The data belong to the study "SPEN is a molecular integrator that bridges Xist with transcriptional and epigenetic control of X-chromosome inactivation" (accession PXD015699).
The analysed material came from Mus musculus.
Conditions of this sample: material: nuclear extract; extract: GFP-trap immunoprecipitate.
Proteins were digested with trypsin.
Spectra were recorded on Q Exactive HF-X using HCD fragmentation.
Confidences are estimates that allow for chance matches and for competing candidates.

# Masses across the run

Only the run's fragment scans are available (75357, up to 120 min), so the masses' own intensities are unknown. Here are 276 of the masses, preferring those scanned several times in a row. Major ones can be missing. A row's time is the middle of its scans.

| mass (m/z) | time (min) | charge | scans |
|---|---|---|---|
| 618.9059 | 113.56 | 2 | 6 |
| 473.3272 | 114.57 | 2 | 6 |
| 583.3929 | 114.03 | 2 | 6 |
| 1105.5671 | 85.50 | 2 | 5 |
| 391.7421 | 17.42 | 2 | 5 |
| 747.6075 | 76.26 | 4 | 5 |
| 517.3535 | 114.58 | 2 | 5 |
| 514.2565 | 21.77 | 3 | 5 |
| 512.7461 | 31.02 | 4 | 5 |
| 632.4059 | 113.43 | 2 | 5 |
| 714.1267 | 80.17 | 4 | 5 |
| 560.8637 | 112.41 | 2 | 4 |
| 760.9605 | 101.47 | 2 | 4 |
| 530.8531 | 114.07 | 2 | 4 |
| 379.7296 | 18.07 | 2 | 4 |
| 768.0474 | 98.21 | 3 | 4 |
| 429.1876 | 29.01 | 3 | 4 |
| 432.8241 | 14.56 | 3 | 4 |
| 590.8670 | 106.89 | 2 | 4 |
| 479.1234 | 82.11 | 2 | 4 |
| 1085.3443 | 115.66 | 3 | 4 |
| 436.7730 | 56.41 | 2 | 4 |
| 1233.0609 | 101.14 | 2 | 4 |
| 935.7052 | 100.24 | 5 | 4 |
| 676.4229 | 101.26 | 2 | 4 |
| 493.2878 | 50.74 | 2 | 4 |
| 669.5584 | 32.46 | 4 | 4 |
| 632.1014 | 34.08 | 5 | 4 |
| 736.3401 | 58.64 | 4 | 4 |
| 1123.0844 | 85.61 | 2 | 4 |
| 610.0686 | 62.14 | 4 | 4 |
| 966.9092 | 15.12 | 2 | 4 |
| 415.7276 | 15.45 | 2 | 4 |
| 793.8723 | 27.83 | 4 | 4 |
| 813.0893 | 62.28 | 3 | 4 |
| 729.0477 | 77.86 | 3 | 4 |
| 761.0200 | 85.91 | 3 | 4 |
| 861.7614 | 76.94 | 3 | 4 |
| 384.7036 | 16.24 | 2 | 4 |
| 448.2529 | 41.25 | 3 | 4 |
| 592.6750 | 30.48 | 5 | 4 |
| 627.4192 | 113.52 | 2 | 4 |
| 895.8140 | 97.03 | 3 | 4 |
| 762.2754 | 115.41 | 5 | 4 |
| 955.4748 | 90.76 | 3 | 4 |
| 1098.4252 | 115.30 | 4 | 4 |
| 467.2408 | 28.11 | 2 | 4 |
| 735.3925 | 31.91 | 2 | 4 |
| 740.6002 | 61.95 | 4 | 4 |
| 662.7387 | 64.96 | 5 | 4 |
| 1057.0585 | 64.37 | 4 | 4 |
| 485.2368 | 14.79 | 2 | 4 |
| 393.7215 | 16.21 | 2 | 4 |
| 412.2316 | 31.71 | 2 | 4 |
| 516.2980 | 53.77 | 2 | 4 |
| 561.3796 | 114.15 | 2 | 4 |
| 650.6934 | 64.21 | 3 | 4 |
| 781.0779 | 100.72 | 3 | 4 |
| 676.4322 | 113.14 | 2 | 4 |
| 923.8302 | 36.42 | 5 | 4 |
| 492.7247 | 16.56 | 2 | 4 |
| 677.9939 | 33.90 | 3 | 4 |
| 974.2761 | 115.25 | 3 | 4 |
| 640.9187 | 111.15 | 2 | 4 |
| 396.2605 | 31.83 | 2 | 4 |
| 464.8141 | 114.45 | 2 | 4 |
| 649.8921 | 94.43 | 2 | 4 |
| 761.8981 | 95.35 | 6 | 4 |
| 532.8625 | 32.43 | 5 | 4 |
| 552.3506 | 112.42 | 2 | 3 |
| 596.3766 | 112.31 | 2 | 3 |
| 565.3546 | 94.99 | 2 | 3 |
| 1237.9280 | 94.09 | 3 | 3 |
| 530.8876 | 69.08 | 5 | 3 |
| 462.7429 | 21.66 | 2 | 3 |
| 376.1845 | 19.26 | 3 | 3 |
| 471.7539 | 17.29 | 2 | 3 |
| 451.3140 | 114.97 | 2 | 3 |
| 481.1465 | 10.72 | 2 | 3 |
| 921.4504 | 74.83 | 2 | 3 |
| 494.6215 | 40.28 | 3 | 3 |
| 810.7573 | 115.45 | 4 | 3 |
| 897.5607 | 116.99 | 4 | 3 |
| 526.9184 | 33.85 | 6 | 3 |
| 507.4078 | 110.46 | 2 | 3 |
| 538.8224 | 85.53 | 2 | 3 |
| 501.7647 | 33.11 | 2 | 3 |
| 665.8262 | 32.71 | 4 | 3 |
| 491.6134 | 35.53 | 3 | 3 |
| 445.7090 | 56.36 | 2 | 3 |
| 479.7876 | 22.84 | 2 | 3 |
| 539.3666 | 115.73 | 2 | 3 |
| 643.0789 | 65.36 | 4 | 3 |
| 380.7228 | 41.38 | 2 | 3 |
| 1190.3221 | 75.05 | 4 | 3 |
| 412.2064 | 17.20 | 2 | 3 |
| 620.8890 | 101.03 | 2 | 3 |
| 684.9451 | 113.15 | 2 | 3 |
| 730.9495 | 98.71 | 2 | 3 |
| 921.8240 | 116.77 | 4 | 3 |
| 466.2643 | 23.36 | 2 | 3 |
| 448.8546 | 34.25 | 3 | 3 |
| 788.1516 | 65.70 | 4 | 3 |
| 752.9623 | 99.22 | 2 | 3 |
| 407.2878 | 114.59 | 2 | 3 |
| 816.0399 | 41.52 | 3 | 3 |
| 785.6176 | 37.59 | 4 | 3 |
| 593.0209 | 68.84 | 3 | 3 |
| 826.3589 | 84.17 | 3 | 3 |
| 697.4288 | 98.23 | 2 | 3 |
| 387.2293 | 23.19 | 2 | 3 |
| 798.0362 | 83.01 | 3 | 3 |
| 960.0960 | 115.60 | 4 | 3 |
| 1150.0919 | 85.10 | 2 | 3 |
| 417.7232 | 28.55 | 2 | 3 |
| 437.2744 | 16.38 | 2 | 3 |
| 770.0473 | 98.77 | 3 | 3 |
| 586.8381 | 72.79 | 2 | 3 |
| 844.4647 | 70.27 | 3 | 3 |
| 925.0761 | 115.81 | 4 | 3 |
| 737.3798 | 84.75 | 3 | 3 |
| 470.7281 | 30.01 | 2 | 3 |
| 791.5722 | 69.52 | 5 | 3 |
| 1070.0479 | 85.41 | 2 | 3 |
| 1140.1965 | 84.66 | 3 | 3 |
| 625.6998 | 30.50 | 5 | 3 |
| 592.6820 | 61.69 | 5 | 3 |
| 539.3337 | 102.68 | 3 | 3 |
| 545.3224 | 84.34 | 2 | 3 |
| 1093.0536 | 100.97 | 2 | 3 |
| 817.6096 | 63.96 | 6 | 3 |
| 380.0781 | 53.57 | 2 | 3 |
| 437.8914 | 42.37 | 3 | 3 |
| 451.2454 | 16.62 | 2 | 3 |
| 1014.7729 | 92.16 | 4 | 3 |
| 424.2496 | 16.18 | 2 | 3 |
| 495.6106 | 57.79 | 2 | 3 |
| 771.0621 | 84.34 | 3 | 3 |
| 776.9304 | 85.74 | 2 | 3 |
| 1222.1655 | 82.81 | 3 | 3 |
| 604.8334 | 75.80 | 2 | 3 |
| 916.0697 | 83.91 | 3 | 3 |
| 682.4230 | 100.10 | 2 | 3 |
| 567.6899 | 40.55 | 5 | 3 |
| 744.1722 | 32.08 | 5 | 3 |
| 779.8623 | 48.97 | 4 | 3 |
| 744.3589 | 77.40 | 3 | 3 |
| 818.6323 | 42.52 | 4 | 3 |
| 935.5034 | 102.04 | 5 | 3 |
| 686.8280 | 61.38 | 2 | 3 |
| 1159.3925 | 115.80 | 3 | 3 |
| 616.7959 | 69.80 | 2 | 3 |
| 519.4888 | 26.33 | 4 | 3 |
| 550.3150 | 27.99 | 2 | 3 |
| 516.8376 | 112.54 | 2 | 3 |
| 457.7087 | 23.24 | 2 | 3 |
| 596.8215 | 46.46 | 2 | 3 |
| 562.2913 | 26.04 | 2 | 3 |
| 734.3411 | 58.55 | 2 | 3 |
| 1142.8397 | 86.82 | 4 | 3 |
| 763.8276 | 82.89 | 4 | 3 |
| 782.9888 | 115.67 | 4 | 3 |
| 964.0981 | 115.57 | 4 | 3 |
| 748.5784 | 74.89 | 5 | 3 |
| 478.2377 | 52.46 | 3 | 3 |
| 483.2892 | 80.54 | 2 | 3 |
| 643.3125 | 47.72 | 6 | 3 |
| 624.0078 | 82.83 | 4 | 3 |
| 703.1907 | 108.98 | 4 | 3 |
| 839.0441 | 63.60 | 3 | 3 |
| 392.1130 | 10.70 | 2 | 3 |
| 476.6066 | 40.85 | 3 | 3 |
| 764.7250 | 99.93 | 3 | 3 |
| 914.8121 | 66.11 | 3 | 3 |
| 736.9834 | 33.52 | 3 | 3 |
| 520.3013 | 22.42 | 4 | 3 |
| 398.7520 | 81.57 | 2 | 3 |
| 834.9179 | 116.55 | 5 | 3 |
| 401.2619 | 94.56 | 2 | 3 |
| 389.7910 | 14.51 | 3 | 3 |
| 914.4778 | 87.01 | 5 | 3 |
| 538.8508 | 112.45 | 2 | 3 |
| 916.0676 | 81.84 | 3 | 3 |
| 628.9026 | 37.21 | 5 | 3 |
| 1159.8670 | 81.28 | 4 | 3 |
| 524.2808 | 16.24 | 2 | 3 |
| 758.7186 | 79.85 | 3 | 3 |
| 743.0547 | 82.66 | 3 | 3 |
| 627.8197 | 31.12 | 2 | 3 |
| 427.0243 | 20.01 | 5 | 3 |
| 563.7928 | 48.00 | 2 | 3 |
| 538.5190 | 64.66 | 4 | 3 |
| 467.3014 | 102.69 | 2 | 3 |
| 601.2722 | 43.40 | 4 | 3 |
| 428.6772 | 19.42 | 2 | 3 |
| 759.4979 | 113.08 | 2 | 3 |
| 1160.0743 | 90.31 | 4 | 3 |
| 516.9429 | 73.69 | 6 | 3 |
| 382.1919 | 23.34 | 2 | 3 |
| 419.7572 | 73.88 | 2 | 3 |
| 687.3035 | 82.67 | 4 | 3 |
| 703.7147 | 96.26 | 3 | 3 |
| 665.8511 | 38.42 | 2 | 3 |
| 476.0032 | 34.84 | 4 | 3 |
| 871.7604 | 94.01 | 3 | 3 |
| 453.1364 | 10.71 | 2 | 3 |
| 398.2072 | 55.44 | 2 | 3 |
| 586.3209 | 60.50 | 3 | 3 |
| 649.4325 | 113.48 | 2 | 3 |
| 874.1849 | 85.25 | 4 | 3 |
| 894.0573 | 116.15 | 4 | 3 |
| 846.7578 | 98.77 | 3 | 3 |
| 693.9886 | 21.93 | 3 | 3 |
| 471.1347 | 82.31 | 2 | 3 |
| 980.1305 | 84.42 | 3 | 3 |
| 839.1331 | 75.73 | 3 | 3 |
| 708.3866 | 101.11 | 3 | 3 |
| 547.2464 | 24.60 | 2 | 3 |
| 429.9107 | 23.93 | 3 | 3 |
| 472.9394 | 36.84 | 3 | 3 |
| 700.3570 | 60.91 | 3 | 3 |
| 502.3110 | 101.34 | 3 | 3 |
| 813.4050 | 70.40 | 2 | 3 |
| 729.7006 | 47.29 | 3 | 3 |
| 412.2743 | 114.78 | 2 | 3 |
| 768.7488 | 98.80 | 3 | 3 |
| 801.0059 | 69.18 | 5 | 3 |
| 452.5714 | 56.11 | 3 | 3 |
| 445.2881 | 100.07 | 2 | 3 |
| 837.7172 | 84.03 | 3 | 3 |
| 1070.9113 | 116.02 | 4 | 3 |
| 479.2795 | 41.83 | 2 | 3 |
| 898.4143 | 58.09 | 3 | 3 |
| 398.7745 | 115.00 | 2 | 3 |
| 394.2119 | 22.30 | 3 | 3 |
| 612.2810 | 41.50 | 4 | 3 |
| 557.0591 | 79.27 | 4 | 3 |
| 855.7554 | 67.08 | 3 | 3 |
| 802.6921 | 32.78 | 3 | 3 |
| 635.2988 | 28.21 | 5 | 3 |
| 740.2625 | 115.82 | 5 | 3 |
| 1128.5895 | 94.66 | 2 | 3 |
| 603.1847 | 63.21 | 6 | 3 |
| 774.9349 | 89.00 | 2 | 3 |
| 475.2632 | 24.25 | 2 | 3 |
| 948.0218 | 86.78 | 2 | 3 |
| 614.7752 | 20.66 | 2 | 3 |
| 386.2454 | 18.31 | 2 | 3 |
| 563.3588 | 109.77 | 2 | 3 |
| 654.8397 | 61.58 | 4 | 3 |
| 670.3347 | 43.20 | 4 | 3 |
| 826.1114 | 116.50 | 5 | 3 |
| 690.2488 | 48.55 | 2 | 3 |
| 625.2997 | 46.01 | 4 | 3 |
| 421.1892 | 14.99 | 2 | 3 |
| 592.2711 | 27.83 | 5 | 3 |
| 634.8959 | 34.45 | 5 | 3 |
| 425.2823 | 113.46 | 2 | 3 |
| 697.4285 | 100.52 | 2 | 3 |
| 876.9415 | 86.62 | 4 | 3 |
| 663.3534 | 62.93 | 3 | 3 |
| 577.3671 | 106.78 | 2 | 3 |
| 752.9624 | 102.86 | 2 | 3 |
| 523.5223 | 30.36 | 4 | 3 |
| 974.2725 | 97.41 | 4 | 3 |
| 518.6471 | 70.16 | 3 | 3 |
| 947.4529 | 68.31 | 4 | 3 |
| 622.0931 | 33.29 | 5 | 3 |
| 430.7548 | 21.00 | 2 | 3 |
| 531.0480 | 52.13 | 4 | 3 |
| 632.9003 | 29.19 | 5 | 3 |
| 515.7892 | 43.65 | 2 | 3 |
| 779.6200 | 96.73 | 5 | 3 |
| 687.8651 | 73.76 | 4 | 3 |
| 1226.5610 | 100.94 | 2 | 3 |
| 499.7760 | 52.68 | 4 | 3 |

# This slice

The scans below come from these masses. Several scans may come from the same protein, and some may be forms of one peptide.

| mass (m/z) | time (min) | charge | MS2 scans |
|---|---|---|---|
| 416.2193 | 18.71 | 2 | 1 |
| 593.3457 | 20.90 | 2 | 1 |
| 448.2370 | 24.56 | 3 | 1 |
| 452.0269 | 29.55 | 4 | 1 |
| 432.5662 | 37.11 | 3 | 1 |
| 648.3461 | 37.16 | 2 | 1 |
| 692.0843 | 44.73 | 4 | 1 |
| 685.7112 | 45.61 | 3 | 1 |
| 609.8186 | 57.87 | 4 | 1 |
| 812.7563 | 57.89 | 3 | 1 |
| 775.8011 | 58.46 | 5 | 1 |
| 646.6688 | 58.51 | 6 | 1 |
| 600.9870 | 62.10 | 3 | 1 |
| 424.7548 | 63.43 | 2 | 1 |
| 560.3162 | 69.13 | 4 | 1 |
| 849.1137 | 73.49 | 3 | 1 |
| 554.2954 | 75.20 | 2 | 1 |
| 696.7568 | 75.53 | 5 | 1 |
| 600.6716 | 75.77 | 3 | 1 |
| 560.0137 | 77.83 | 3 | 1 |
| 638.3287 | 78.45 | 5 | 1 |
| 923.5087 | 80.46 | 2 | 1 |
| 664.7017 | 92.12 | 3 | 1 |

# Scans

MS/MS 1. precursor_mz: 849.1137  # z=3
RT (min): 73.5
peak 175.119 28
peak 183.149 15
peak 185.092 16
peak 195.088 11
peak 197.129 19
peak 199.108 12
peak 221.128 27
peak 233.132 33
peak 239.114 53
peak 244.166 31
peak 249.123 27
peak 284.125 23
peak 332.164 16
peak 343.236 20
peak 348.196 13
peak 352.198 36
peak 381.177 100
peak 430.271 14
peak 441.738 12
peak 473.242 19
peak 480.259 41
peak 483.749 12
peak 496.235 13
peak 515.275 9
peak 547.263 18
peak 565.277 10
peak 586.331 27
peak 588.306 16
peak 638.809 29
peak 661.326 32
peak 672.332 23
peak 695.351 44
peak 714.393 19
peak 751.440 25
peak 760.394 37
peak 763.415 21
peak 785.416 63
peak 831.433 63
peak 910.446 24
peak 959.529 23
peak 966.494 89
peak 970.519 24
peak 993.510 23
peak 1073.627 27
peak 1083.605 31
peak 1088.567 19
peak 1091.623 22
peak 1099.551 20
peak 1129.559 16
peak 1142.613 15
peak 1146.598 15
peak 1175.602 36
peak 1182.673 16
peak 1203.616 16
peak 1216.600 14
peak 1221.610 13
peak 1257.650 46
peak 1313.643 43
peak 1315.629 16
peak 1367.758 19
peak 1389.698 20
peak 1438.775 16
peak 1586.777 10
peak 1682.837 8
Candidate: SRGLEEIPIFDISEKAVNGVESR [very strong, 99%]
Fragment annotation: y1 at 175.119; y6 at 661.326; y7 at 760.394; y8 at 831.433; y9 at 959.529; y10 at 1088.567; y11 at 1175.602; y11²⁺ at 588.306; b6 at 672.332; b7 at 785.416; b8²⁺ at 441.738; b10 at 1142.613; b11 at 1257.650; y18-NH3²⁺ at 993.510; internal PIFD at 473.242

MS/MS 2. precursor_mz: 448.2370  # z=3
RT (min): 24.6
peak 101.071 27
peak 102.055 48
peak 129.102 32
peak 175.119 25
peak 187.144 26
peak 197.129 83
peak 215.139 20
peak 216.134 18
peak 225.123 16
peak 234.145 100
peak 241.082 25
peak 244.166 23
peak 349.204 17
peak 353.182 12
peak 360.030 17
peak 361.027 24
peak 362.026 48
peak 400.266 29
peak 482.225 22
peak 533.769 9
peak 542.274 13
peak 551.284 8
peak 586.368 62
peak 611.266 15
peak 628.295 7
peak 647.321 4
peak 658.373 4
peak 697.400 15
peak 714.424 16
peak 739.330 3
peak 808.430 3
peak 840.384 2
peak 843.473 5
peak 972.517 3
Candidate: QLEEEQSVRPK [very strong, 99%]
Fragment annotation: y2 at 244.166; y3 at 400.266; y5 at 586.368; y6 at 714.424; y7 at 843.473; y8 at 972.517; y9²⁺ at 551.284; y1-H2O at 129.102; y6-NH3 at 697.400; y6-NH3²⁺ at 349.204; y9-H2O²⁺ at 542.274; b2-NH3 at 225.123; b3-H2O at 353.182; b4-H2O at 482.225; b5-H2O at 611.266; b6-H2O at 739.330; a1 at 101.071; immonium E at 102.055

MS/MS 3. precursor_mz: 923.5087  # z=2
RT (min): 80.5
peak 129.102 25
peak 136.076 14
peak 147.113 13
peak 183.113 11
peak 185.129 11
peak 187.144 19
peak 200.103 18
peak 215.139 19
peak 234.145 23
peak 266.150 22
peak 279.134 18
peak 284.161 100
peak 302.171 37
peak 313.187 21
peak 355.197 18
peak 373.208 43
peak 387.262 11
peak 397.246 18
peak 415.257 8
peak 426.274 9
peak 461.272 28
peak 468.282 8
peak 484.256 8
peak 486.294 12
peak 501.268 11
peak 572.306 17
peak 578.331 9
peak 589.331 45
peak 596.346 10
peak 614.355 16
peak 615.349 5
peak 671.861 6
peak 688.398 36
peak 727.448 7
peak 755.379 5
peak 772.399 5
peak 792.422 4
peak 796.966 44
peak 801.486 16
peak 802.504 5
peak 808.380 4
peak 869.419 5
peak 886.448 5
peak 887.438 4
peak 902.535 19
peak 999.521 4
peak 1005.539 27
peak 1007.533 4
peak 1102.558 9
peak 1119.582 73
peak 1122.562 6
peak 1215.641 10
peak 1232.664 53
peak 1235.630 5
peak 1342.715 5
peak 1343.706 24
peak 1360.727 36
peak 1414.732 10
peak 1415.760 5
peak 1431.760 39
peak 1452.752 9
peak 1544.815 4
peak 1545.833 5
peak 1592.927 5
Candidate: ISTLAQLNCTLVQNLSK [very strong, 99%]
Fragment annotation: y1 at 147.113; y2 at 234.145; y4 at 461.272; y5 at 589.331; y6 at 688.398; y7 at 801.486; y8 at 902.535; y9 at 1005.539; y10 at 1119.582; y11 at 1232.664; y12 at 1360.727; y13 at 1431.760; b3 at 302.171; b4 at 415.257; b5 at 486.294; b6 at 614.355; y1-H2O at 129.102; y5-NH3 at 572.306; y10-NH3 at 1102.558; y11-NH3 at 1215.641; y12-H2O at 1342.715; y12-NH3 at 1343.706; y12-H2O²⁺ at 671.861; y13-NH3 at 1414.732; b2-H2O at 183.113; b3-H2O at 284.161; b4-H2O at 397.246; b5-H2O at 468.282; b6-H2O at 596.346; a4 at 387.262; internal LA at 185.129; internal TL-CO at 187.144; internal AQ at 200.103; internal TL at 215.139; internal LAQ at 313.187; internal STLA at 373.208; internal LAQL at 426.274

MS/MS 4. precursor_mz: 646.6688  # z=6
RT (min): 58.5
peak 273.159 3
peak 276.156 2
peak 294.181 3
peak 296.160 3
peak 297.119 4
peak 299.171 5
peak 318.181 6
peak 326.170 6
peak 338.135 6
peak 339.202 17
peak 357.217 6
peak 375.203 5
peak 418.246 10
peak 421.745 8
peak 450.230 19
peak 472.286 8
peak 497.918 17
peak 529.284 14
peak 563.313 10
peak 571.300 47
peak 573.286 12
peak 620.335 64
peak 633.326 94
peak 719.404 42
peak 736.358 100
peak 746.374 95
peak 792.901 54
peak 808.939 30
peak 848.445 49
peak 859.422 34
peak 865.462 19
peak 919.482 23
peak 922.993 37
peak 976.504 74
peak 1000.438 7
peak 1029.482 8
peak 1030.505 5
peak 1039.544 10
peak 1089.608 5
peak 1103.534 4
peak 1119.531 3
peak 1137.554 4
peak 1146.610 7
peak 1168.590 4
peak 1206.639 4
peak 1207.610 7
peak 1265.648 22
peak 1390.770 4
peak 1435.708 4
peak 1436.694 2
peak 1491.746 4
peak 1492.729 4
Candidate: ALPKPVEKVPVCEPEVELAEPEPEPELEHVREEK [strong, 90%]
Fragment annotation: y2 at 276.156; y8 at 1039.544; y9 at 1168.590; y10 at 1265.648; y10²⁺ at 633.326; y12 at 1491.746; y12²⁺ at 746.374; y12³⁺ at 497.918; y14²⁺ at 859.422; y14³⁺ at 573.286; b13 at 1390.770; b15²⁺ at 808.939; b17²⁺ at 922.993; internal PVE at 326.170
Likely also present: FGLGAEVGISTSR (2+), giving b3 at 318.181; b4 at 375.203; y4 at 450.230; y5 at 563.313; y6 at 620.335; y7 at 719.404; y8 at 848.445; y9 at 919.482; y10 at 976.504; y12 at 1146.610

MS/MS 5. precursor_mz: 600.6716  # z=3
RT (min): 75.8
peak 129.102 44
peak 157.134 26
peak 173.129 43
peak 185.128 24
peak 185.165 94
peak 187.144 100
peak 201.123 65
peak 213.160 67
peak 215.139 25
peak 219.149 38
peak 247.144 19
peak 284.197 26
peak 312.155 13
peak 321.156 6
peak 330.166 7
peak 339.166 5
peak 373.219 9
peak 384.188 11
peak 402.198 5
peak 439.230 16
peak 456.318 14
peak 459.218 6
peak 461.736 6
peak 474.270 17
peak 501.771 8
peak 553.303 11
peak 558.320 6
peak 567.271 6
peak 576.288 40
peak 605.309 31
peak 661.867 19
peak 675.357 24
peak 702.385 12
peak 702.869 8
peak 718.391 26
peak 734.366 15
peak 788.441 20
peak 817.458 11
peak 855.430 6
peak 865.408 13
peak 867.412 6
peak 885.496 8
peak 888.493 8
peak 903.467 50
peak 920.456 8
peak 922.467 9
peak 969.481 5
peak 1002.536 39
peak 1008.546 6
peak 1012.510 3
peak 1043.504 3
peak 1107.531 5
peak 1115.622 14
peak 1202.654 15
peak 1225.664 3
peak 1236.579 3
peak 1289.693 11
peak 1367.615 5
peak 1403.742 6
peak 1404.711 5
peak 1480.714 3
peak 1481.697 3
Candidate: VLALNSSLVDLVHYTR [very strong, 99%]
Fragment annotation: y3 at 439.230; y4 at 576.288; y5 at 675.357; y6 at 788.441; y7 at 903.467; y8 at 1002.536; y8²⁺ at 501.771; y9 at 1115.622; y9²⁺ at 558.320; y10 at 1202.654; y11 at 1289.693; b2 at 213.160; b3 at 284.197; a2 at 185.165; internal LNSS at 402.198
Likely also present: SLEEGEGPIAVIMTPTR (3+), giving b2 at 201.123; b3 at 330.166; y3 at 373.219; y4 at 474.270; y5 at 605.309; y6 at 718.391; y7 at 817.458; y8 at 888.493

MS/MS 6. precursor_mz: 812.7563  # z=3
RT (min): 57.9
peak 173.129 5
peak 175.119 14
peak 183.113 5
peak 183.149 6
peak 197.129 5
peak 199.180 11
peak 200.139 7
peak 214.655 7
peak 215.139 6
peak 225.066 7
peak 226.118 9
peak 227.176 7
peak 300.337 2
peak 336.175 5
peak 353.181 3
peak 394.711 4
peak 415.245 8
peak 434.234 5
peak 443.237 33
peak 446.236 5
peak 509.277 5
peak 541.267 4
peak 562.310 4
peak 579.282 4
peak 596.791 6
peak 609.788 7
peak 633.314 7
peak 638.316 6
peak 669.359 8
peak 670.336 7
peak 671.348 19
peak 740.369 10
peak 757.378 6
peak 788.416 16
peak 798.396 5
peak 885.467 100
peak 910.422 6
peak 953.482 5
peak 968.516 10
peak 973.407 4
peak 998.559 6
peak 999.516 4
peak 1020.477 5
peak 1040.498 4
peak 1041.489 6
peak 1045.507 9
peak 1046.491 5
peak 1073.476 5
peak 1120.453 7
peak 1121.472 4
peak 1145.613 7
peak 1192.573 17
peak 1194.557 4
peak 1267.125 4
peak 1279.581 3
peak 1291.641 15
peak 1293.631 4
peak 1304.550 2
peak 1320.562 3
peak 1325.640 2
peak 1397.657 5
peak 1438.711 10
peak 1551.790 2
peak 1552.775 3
Candidate: LLEEEKSTDFVFIPPEGKETK [strong, 90%]
Fragment annotation: y7 at 788.416; y7²⁺ at 394.711; y8 at 885.467; y8²⁺ at 443.237; y9 at 998.559; y10 at 1145.613; b2 at 227.176; b9 at 1045.507; b10 at 1192.573; b10²⁺ at 596.791; b11 at 1291.641; b12 at 1438.711; b13 at 1551.790; y8-H2O²⁺ at 434.234; a2 at 199.180; internal PPEGKE at 638.316

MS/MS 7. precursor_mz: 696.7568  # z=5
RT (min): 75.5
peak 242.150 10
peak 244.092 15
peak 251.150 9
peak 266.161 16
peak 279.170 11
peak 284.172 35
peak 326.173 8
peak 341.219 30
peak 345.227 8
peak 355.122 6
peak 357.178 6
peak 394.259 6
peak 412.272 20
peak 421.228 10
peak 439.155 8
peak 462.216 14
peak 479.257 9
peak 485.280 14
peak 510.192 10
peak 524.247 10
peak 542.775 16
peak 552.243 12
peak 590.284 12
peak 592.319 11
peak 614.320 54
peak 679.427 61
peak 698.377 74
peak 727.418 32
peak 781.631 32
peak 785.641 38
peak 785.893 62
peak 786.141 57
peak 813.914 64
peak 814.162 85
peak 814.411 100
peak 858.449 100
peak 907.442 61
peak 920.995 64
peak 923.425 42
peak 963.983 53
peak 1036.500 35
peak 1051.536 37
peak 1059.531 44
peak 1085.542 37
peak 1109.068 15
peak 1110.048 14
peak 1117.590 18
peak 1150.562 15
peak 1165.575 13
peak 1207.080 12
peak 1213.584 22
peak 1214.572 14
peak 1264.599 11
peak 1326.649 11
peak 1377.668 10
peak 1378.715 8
Candidate: NLIDEGHAATQLVNQLHDAIIENENLSDKHK [strong, 90%]
Fragment annotation: y2 at 284.172; y3 at 412.272; y5 at 614.320; y6 at 727.418; y7²⁺ at 421.228; y9²⁺ at 542.775; y10 at 1213.584; y11 at 1326.649; y18²⁺ at 1059.531; y19²⁺ at 1109.068; b3 at 341.219; b11 at 1150.562; y2-H2O at 266.161; y3-H2O at 394.259

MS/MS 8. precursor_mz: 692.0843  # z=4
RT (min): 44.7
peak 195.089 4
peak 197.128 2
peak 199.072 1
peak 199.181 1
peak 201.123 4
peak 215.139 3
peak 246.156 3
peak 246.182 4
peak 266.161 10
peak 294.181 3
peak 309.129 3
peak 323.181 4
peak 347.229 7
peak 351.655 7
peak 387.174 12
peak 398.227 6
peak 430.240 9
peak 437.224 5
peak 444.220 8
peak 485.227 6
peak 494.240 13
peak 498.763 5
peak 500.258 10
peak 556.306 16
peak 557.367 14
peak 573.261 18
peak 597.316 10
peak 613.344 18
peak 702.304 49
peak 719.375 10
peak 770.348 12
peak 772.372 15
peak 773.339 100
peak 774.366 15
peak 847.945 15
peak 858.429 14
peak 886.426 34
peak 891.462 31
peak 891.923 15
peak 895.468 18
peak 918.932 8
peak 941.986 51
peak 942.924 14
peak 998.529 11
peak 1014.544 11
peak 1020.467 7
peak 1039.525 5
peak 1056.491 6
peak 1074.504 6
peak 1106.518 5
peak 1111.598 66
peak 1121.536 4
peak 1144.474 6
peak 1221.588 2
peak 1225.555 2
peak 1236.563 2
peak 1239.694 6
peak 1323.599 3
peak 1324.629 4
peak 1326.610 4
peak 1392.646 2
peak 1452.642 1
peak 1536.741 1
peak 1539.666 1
Candidate: RASQGLISAVENSESDSSEAKEEVSR [strong, 90%]
Fragment annotation: y10 at 1121.536; y11 at 1236.563; y12 at 1323.599; y13 at 1452.642; y14 at 1539.666; y14²⁺ at 770.348; y19²⁺ at 1020.467; b5 at 500.258; b6 at 613.344; b8-H2O²⁺ at 398.227
Likely also present: RSEAEEAITSFNGHKPPGSSEPITVK (4+), giving y2 at 246.182; y3 at 347.229; b4 at 444.220; y5 at 557.367; b5 at 573.261; b6 at 702.304; b7 at 773.339; b8 at 886.426; y10 at 1014.544; b10 at 1074.504; y11 at 1111.598; y12 at 1239.694

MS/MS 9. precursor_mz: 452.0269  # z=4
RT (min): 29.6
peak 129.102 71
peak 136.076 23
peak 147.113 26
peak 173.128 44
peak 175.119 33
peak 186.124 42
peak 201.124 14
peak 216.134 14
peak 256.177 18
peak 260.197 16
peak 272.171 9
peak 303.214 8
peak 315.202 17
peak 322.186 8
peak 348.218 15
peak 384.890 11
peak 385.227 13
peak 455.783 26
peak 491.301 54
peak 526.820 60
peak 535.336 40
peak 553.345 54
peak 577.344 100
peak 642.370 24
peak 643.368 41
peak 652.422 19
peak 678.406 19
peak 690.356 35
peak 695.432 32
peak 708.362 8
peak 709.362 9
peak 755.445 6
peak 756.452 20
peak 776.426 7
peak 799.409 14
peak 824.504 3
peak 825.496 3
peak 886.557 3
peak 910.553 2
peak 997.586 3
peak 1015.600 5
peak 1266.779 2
Candidate: RVPVTVTAASKPGLRPR [very strong, 99%]
Fragment annotation: y1 at 175.119; y2 at 272.171; y6 at 695.432; y6²⁺ at 348.218; y8 at 910.553; y8²⁺ at 455.783; y9²⁺ at 491.301; y10²⁺ at 526.820; y11²⁺ at 577.344; b2 at 256.177; b5 at 553.345; b8 at 824.504; y6-NH3 at 678.406; b5-H2O at 535.336; internal VT-CO at 173.128; internal VT at 201.124; internal SK at 216.134

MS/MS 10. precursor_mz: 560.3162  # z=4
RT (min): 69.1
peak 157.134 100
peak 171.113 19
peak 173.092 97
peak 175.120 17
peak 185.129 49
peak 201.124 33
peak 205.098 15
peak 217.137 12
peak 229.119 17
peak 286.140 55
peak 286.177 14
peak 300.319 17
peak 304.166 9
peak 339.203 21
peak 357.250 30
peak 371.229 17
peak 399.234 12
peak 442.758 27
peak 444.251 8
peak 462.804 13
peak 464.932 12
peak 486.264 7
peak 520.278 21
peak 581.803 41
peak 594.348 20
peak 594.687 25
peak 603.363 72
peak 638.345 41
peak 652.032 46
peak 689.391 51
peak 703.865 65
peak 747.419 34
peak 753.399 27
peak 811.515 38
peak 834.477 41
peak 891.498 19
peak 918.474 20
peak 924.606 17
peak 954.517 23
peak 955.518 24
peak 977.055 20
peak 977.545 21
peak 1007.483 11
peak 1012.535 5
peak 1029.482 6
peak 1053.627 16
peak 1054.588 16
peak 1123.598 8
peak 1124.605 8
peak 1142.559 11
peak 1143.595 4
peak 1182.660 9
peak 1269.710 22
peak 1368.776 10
Candidate: TALGDIGNKVSEELQARVPLK [very strong, 99%]
Fragment annotation: y3 at 357.250; y7 at 811.515; y8 at 924.606; y8²⁺ at 462.804; y11 at 1269.710; y12 at 1368.776; y15²⁺ at 834.477; y16³⁺ at 594.348; y19³⁺ at 689.391; b2 at 173.092; b3 at 286.177; b11-NH3²⁺ at 520.278; internal LGD at 286.140; internal GNKV at 399.234; y16³⁺+i at 594.687

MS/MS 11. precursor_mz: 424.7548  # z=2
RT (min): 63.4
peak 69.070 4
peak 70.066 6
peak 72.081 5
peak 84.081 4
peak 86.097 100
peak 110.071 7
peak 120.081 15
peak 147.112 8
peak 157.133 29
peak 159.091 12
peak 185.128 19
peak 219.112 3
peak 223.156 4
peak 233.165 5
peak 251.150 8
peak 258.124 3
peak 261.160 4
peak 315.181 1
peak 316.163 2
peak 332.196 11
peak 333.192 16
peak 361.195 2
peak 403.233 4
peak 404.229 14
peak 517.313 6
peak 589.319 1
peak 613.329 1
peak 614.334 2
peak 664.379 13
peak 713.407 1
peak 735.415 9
Candidate: IAFIAWK [very strong, 99%]
Fragment annotation: y1 at 147.112; y2 at 333.192; y3 at 404.229; y4 at 517.313; y5 at 664.379; y6 at 735.415; b2 at 185.128; b3 at 332.196; y2-H2O at 315.181; y2-NH3 at 316.163; a2 at 157.133; internal AF at 219.112; internal FI-CO at 233.165; internal AW at 258.124; internal FI at 261.160; internal AFIA at 403.233; immonium K-NH3 at 84.081; immonium L/I at 86.097; immonium F at 120.081; immonium W at 159.091

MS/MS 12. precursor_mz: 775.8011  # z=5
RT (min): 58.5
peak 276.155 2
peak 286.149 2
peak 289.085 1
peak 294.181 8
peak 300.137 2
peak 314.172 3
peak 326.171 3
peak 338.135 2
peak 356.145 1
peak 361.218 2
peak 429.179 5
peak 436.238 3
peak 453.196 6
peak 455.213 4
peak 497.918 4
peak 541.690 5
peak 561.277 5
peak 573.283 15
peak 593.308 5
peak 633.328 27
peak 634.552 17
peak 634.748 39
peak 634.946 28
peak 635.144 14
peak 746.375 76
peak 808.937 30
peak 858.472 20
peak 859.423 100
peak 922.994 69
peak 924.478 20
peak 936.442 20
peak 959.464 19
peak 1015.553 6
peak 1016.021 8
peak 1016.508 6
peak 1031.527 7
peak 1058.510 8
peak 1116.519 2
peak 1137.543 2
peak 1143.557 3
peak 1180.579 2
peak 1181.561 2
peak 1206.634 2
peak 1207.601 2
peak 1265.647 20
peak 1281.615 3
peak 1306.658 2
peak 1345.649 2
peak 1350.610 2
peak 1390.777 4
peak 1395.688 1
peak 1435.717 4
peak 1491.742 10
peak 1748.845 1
The same neutral mass as scan 4, in a different charge state and at about the same time. The peaks in common include that scan's y2, y10, y10²⁺, y12, y12²⁺, y12³⁺, y14²⁺ and y14³⁺.
Candidate: ALPKPVEKVPVCEPEVELAEPEPEPELEHVREEK [strong, 90%]
Fragment annotation: y2 at 276.155; y10 at 1265.647; y10²⁺ at 633.328; y12 at 1491.742; y12²⁺ at 746.375; y12³⁺ at 497.918; y14²⁺ at 859.423; y14³⁺ at 573.283; y16²⁺ at 959.464; b13 at 1390.777; b15²⁺ at 808.937; b16²⁺ at 858.472; b17²⁺ at 922.994; y23-NH3²⁺ at 1350.610; internal RE at 286.149; internal PVC at 300.137; internal ELA at 314.172; internal PVE at 326.171; internal EPE-H2O at 338.135; internal EPE at 356.145; internal PVCE at 429.179; internal EPEP at 453.196; internal EPEV at 455.213

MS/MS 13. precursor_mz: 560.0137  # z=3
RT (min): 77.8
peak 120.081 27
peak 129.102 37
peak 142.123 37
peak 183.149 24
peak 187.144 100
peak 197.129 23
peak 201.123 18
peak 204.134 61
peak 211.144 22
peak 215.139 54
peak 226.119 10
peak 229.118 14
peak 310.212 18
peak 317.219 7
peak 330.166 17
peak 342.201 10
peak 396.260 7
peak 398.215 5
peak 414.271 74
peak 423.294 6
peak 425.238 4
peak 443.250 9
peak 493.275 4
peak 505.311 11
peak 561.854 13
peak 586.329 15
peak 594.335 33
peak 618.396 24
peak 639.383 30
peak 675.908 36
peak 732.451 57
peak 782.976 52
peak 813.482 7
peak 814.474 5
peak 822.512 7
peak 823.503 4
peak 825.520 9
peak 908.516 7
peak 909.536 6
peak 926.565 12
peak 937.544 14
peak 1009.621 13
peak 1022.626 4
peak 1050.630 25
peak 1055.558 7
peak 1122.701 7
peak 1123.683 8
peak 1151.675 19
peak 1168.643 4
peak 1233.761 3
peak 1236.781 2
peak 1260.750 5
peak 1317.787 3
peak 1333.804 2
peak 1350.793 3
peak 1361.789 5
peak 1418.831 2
Candidate: ITLDLLTRIPQPLGK [very strong, 99%]
Fragment annotation: y2 at 204.134; y3 at 317.219; y4 at 414.271; y6 at 639.383; y9 at 1009.621; y9²⁺ at 505.311; y10 at 1122.701; y10²⁺ at 561.854; y11²⁺ at 618.396; y12²⁺ at 675.908; y13²⁺ at 732.451; y14²⁺ at 782.976; b2 at 215.139; b4 at 443.250; b8 at 926.565; y1-H2O at 129.102; y4-H2O at 396.260; b2-H2O at 197.129; b3-H2O at 310.212; b4-H2O at 425.238; b8-NH3 at 909.536; b9-NH3 at 1022.626; a2 at 187.144; internal IP-CO at 183.149; internal IP at 211.144; internal PQ at 226.119; internal LD at 229.118; internal TLD at 330.166; internal LDL at 342.201; internal PQPLG at 493.275
Likely also present: ISPLVLFSNLPVNHK (3+), giving b2 at 201.123; y3 at 398.215; y5 at 594.335; y9 at 1055.558; y10 at 1168.643

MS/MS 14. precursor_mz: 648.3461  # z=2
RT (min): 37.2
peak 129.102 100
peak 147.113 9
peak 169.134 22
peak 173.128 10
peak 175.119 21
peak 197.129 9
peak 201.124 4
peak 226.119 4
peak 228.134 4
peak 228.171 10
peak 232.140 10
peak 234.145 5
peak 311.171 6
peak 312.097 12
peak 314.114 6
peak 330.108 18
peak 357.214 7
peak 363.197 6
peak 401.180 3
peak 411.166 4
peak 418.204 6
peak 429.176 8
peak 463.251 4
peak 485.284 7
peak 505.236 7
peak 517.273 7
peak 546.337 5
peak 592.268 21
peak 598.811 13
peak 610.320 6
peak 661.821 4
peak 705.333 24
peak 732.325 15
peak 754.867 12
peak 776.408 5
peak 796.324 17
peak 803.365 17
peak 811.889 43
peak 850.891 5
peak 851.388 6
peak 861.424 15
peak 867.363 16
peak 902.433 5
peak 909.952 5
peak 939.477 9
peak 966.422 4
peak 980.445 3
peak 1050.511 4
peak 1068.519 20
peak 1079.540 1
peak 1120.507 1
Candidate: VKETDIFASASK [very strong, 99%]
Fragment annotation: y1 at 147.113; y2 at 234.145; y5 at 463.251; y6 at 610.320; y9 at 939.477; y10 at 1068.519; y11²⁺ at 598.811; b2 at 228.171; b3 at 357.214; y1-H2O at 129.102; y10-H2O at 1050.511

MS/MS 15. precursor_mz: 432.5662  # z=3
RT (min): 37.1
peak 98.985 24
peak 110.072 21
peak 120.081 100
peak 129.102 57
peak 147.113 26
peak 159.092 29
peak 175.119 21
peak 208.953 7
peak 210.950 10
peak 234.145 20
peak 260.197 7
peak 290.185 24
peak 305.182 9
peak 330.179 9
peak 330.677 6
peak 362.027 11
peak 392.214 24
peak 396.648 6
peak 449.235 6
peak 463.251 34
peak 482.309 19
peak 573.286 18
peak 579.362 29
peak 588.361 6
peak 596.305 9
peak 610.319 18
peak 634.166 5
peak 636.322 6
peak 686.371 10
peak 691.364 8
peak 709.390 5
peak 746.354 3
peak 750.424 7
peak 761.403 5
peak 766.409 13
The same neutral mass as scan 14, at another charge and at about the same time. Shared peaks include scan 14's y1, y2, y5 and y6.
Candidate: VKETDIFASASK [very strong, 99%]
Fragment annotation: y1 at 147.113; y2 at 234.145; y3 at 305.182; y4 at 392.214; y5 at 463.251; y6 at 610.319; b5 at 573.286; b6 at 686.371; y1-H2O at 129.102; immonium F at 120.081
Likely also present: VGLFSSQK (2+), giving y4 at 449.235; y5 at 596.305; y6 at 709.390; y7 at 766.409

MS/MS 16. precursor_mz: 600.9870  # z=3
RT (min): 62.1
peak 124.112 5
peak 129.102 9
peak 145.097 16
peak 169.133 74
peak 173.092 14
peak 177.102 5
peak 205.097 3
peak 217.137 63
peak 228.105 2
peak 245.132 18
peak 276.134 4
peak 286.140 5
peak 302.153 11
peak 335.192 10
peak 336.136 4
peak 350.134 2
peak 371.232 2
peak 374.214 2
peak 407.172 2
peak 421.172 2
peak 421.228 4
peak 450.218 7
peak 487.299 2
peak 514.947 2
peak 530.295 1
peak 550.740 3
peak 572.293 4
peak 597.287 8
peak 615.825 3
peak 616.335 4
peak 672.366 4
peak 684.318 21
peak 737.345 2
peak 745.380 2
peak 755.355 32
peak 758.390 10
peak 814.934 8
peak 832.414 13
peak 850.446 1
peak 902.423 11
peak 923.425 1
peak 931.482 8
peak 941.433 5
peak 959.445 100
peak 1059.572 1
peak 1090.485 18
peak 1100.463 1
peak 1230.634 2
Against scan 10, this peptide measures about 437.30 Da lighter. Shared peaks include scan 10's b2. Shifted by that mass, divided by the ion's charge: scan 10's y7 to 374.214 (y3 here), y8 to 487.299 (y4 here), y11 to 832.414 (y7 here), y12 to 931.482 (y8 here), y15²⁺ to 615.825 (y11²⁺ here).
Candidate: TALGDIGNKVSEELQAR [very strong, 99%]
Fragment annotation: y3 at 374.214; y4 at 487.299; y5 at 616.335; y6 at 745.380; y7 at 832.414; y8 at 931.482; y9 at 1059.572; y9²⁺ at 530.295; y11 at 1230.634; y11²⁺ at 615.825; y12²⁺ at 672.366; y14²⁺ at 758.390; y15²⁺ at 814.934; y16²⁺ at 850.446; b2 at 173.092; a2 at 145.097

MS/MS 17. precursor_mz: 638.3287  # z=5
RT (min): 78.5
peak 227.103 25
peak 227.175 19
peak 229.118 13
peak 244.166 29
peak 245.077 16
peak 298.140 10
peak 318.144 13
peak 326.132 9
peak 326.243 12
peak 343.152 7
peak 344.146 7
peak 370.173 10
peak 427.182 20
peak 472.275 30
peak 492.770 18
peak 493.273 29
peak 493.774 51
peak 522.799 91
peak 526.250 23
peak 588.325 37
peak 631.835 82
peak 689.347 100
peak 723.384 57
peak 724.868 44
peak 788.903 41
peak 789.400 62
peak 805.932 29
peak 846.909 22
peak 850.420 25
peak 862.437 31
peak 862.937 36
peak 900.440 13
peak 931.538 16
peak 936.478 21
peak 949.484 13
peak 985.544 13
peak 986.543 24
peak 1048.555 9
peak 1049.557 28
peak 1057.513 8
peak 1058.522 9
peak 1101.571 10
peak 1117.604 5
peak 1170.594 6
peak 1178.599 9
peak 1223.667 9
Candidate: SDGKPCPPFKIVILDEADSMTSAAQAALRR [strong, 90%]
Fragment annotation: y9²⁺ at 472.275; y10²⁺ at 522.799; y11²⁺ at 588.325; y12²⁺ at 631.835; y13²⁺ at 689.347; y14²⁺ at 724.868; y16²⁺ at 846.909; b7²⁺ at 343.152; b10 at 1057.513; b11 at 1170.594; b15²⁺ at 805.932; b4-H2O at 370.173; internal IL at 227.175; internal LD at 229.118; internal DE at 245.077; internal IVI at 326.243; b10+i at 1058.522

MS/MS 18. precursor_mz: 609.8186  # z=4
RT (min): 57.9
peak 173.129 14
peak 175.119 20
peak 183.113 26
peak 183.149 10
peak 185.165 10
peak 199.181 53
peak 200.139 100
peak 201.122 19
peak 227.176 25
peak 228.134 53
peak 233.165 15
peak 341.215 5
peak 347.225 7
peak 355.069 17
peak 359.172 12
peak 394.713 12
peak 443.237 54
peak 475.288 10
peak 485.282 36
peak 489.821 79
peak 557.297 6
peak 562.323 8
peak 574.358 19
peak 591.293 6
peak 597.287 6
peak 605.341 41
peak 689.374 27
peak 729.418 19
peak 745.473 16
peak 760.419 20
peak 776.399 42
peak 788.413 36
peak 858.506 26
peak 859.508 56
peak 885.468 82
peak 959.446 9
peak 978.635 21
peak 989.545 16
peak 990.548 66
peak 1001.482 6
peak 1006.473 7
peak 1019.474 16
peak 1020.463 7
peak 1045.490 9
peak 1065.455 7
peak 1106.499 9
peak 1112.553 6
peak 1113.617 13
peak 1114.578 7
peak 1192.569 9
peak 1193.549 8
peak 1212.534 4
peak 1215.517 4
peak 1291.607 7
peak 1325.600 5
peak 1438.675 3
Same neutral mass as scan 6, at another charge and at about the same time. Recurring here: scan 6's b2, b9, b10, y7, y7²⁺, y8 and y8²⁺.
Candidate: LLEEEKSTDFVFIPPEGKETK [strong, 90%]
Fragment annotation: y5 at 562.323; y7 at 788.413; y7²⁺ at 394.713; y8 at 885.468; y8²⁺ at 443.237; b2 at 227.176; b9 at 1045.490; b10 at 1192.569; b13²⁺ at 776.399; a2 at 199.181
Likely also present: NLMNAVVQTVK (2+), giving b2 at 228.134; b3 at 359.172; y4 at 475.288; y5 at 574.358; y8 at 858.506; y9 at 989.545

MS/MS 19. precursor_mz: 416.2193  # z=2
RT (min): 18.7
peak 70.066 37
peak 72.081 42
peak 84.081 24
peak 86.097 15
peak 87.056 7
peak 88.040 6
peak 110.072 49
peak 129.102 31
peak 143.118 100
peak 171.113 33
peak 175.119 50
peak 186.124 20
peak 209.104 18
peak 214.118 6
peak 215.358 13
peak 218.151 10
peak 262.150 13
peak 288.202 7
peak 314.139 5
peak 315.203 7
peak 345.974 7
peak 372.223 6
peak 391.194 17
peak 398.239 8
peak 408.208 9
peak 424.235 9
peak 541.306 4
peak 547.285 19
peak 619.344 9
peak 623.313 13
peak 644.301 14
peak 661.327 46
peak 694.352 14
Candidate: AVNGVESR [very strong, 99%]
Fragment annotation: y1 at 175.119; y2 at 262.150; y3 at 391.194; y5 at 547.285; y6 at 661.327; b2 at 171.113; y6-NH3 at 644.301; a2 at 143.118; internal VN-CO at 186.124; internal VN at 214.118; immonium V at 72.081; immonium N at 87.056

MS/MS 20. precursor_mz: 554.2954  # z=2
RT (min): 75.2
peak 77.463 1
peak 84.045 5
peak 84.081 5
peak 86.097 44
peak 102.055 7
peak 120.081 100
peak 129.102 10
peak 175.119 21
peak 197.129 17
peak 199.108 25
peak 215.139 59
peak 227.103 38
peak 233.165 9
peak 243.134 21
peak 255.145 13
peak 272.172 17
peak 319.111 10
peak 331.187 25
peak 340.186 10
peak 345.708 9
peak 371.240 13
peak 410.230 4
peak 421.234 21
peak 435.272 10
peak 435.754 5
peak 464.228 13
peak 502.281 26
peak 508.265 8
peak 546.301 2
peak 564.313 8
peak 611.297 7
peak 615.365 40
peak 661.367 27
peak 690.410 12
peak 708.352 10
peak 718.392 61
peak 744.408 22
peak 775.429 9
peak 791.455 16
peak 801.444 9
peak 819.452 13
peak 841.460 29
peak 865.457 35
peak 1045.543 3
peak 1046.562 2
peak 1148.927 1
Candidate: ELFGPELFR [very strong, 99%]
Fragment annotation: y1 at 175.119; y3 at 435.272; y4 at 564.313; y5 at 661.367; y5²⁺ at 331.187; y6 at 718.392; y7 at 865.457; b2 at 243.134; y4-H2O at 546.301; a1 at 102.055; a2 at 215.139; internal PE-CO at 199.108; internal PE at 227.103; internal PEL at 340.186; immonium E-H2O at 84.045; immonium L/I at 86.097; immonium F at 120.081

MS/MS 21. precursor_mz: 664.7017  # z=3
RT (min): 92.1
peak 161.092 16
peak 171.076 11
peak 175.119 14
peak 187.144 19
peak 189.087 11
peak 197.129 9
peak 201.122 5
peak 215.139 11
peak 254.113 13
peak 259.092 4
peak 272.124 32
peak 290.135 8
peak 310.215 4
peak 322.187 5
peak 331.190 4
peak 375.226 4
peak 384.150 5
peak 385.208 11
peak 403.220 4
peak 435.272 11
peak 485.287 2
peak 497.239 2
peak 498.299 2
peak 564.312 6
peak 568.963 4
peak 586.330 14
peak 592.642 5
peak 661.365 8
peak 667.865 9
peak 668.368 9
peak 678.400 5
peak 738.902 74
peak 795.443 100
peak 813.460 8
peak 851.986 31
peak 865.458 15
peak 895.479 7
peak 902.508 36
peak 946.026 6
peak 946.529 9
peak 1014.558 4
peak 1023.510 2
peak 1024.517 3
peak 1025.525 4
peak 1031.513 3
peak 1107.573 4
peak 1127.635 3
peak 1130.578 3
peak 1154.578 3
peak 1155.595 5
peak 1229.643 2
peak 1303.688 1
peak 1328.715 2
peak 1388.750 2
Compared with scan 20, this peptide measures about 884.51 Da heavier. Shared peaks include scan 20's y1, y3, y4, y5, y5²⁺ and y7. Moved by the same mass: that scan's b2 to 1127.635 (b11 here).
Candidate: TSTILAAARELFGPELFR [very strong, 99%]
Fragment annotation: y1 at 175.119; y2 at 322.187; y3 at 435.272; y4 at 564.312; y5 at 661.365; y5²⁺ at 331.190; y7 at 865.458; y11²⁺ at 667.865; y13²⁺ at 738.902; y14²⁺ at 795.443; y15²⁺ at 851.986; y16²⁺ at 902.508; y17²⁺ at 946.026; b2 at 189.087; b3 at 290.135; b4 at 403.220; b10 at 1014.558; b11 at 1127.635; b2-H2O at 171.076; b3-H2O at 272.124; b4-H2O at 385.208; a2 at 161.092; a4 at 375.226; internal TI-CO at 187.144; internal TI-H2O at 197.129; internal TI at 215.139; y11²⁺+i at 668.368; y17²⁺+i at 946.529

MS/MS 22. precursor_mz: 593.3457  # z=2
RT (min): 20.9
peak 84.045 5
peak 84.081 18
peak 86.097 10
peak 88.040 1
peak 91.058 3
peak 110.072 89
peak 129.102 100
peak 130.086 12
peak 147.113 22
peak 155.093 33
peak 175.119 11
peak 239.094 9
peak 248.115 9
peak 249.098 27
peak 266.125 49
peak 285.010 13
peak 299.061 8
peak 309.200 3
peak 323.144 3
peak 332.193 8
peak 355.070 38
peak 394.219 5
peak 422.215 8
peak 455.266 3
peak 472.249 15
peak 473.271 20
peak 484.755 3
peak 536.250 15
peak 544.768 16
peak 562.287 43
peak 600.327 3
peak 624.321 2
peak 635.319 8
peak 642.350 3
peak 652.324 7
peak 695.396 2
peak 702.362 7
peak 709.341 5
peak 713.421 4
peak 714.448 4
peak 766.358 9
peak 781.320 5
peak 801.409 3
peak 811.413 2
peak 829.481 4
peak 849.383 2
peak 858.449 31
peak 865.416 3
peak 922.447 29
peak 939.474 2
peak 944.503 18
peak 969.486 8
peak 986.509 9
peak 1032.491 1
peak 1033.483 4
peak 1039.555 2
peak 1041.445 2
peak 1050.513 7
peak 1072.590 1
Candidate: IKDDKLPTQK [very strong, 99%]
Fragment annotation: y1 at 147.113; y4 at 473.271; y6 at 714.448; y7 at 829.481; y8 at 944.503; y9 at 1072.590; b4 at 472.249; b5 at 600.327; b6 at 713.421; y1-H2O at 129.102; y1-NH3 at 130.086; y4-H2O at 455.266; b6-H2O at 695.396; immonium Q-NH3 at 84.045; immonium K-NH3 at 84.081; immonium L/I at 86.097; immonium D at 88.040

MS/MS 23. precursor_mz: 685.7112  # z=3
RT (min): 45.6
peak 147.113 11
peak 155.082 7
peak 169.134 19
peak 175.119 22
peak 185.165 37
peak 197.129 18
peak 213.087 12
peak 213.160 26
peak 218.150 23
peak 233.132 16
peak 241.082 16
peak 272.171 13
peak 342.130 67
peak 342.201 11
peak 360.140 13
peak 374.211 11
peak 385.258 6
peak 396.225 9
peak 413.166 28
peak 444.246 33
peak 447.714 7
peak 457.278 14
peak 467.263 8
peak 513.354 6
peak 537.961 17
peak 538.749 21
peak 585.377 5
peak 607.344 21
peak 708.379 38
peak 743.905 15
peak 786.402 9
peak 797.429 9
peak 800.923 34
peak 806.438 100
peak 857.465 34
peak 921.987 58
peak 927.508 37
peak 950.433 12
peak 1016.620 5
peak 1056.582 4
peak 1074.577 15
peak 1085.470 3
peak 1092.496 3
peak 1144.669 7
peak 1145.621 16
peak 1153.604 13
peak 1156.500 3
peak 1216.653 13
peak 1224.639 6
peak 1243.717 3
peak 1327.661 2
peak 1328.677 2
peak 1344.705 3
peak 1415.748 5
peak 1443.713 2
Candidate: VLELNASDERGIQVVREK [strong, 90%]
Fragment annotation: y1 at 147.113; y12 at 1415.748; y12²⁺ at 708.379; y13²⁺ at 743.905; y14²⁺ at 800.923; y15²⁺ at 857.465; y16²⁺ at 921.987; b2 at 213.160; b3 at 342.201; a2 at 185.165
Likely also present: M[+15.9949]ILIQDGSQNTNVDKPLR (3+), giving y1 at 175.119; b3 at 374.211; y3 at 385.258; y4 at 513.354; y9 at 1056.582; y13 at 1443.713

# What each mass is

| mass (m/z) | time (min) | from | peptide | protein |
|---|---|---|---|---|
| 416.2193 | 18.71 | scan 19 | AVNGVESR | Rif1 |
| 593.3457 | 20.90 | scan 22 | IKDDKLPTQK | Rif1 |
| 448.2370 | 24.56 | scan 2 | QLEEEQSVRPK | Ccnb1 |
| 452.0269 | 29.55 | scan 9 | RVPVTVTAASKPGLRPR | Ccnb1 |
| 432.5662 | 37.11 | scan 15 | VKETDIFASASK | a variant or close relative of Rif1 |
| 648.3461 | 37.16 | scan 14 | VKETDIFASASK | a variant or close relative of Rif1 |
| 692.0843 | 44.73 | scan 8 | RASQGLISAVENSESDSSEAKEEVSR | Rif1 |
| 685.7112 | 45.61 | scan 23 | VLELNASDERGIQVVREK | Rfc4 |
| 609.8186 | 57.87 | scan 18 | LLEEEKSTDFVFIPPEGKETK | Rif1 |
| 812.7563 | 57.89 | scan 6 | LLEEEKSTDFVFIPPEGKETK | Rif1 |
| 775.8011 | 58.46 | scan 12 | ALPKPVEKVPVCEPEVELAEPEPEPELEHVREEK | Ccnb1 |
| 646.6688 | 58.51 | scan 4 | ALPKPVEKVPVCEPEVELAEPEPEPELEHVREEK | Ccnb1 |
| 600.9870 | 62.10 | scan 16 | TALGDIGNKVSEELQAR | Ccnb1 |
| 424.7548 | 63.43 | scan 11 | IAFIAWK | Rif1 |
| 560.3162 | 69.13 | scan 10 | TALGDIGNKVSEELQARVPLK | Ccnb1 |
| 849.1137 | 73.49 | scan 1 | SRGLEEIPIFDISEKAVNGVESR | Rif1 |
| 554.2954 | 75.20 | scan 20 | ELFGPELFR | Rfc4 |
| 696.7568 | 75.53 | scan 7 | NLIDEGHAATQLVNQLHDAIIENENLSDKHK | Rfc4 |
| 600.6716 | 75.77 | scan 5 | VLALNSSLVDLVHYTR | Aff1 |
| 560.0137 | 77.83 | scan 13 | ITLDLLTRIPQPLGK | Aff1 |
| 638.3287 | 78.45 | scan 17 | SDGKPCPPFKIVILDEADSMTSAAQAALRR | Rfc4 |
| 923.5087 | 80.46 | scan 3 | ISTLAQLNCTLVQNLSK | Ccnb1 |
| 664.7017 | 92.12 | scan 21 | TSTILAAARELFGPELFR | Rfc4 |

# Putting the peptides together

- Scans 1, 6, 8, 11, 14, 15, 18, 19 and 22: 7 peptides of Telomere-associated protein RIF1 (Rif1, Q6PR54) or of its close relatives.
- Scans 2, 3, 4, 9, 10, 12 and 16: 6 peptides of G2/mitotic-specific cyclin-B1 (Ccnb1, P24860). These scans cover residues 26-63, 78-111, 177-187 and 409-425 of its 430 residues.
- Scans 5 and 13: 2 peptides of AF4/FMR2 family member 1 (Aff1, O88573). These scans cover residues 770-784 and 1188-1203 of its 1216 residues.
- Scans 7, 17, 20, 21 and 23: 5 peptides of Replication factor C subunit 4 (Rfc4, Q99J62). These scans cover residues 85-102, 105-122, 136-165 and 295-325 of its 364 residues.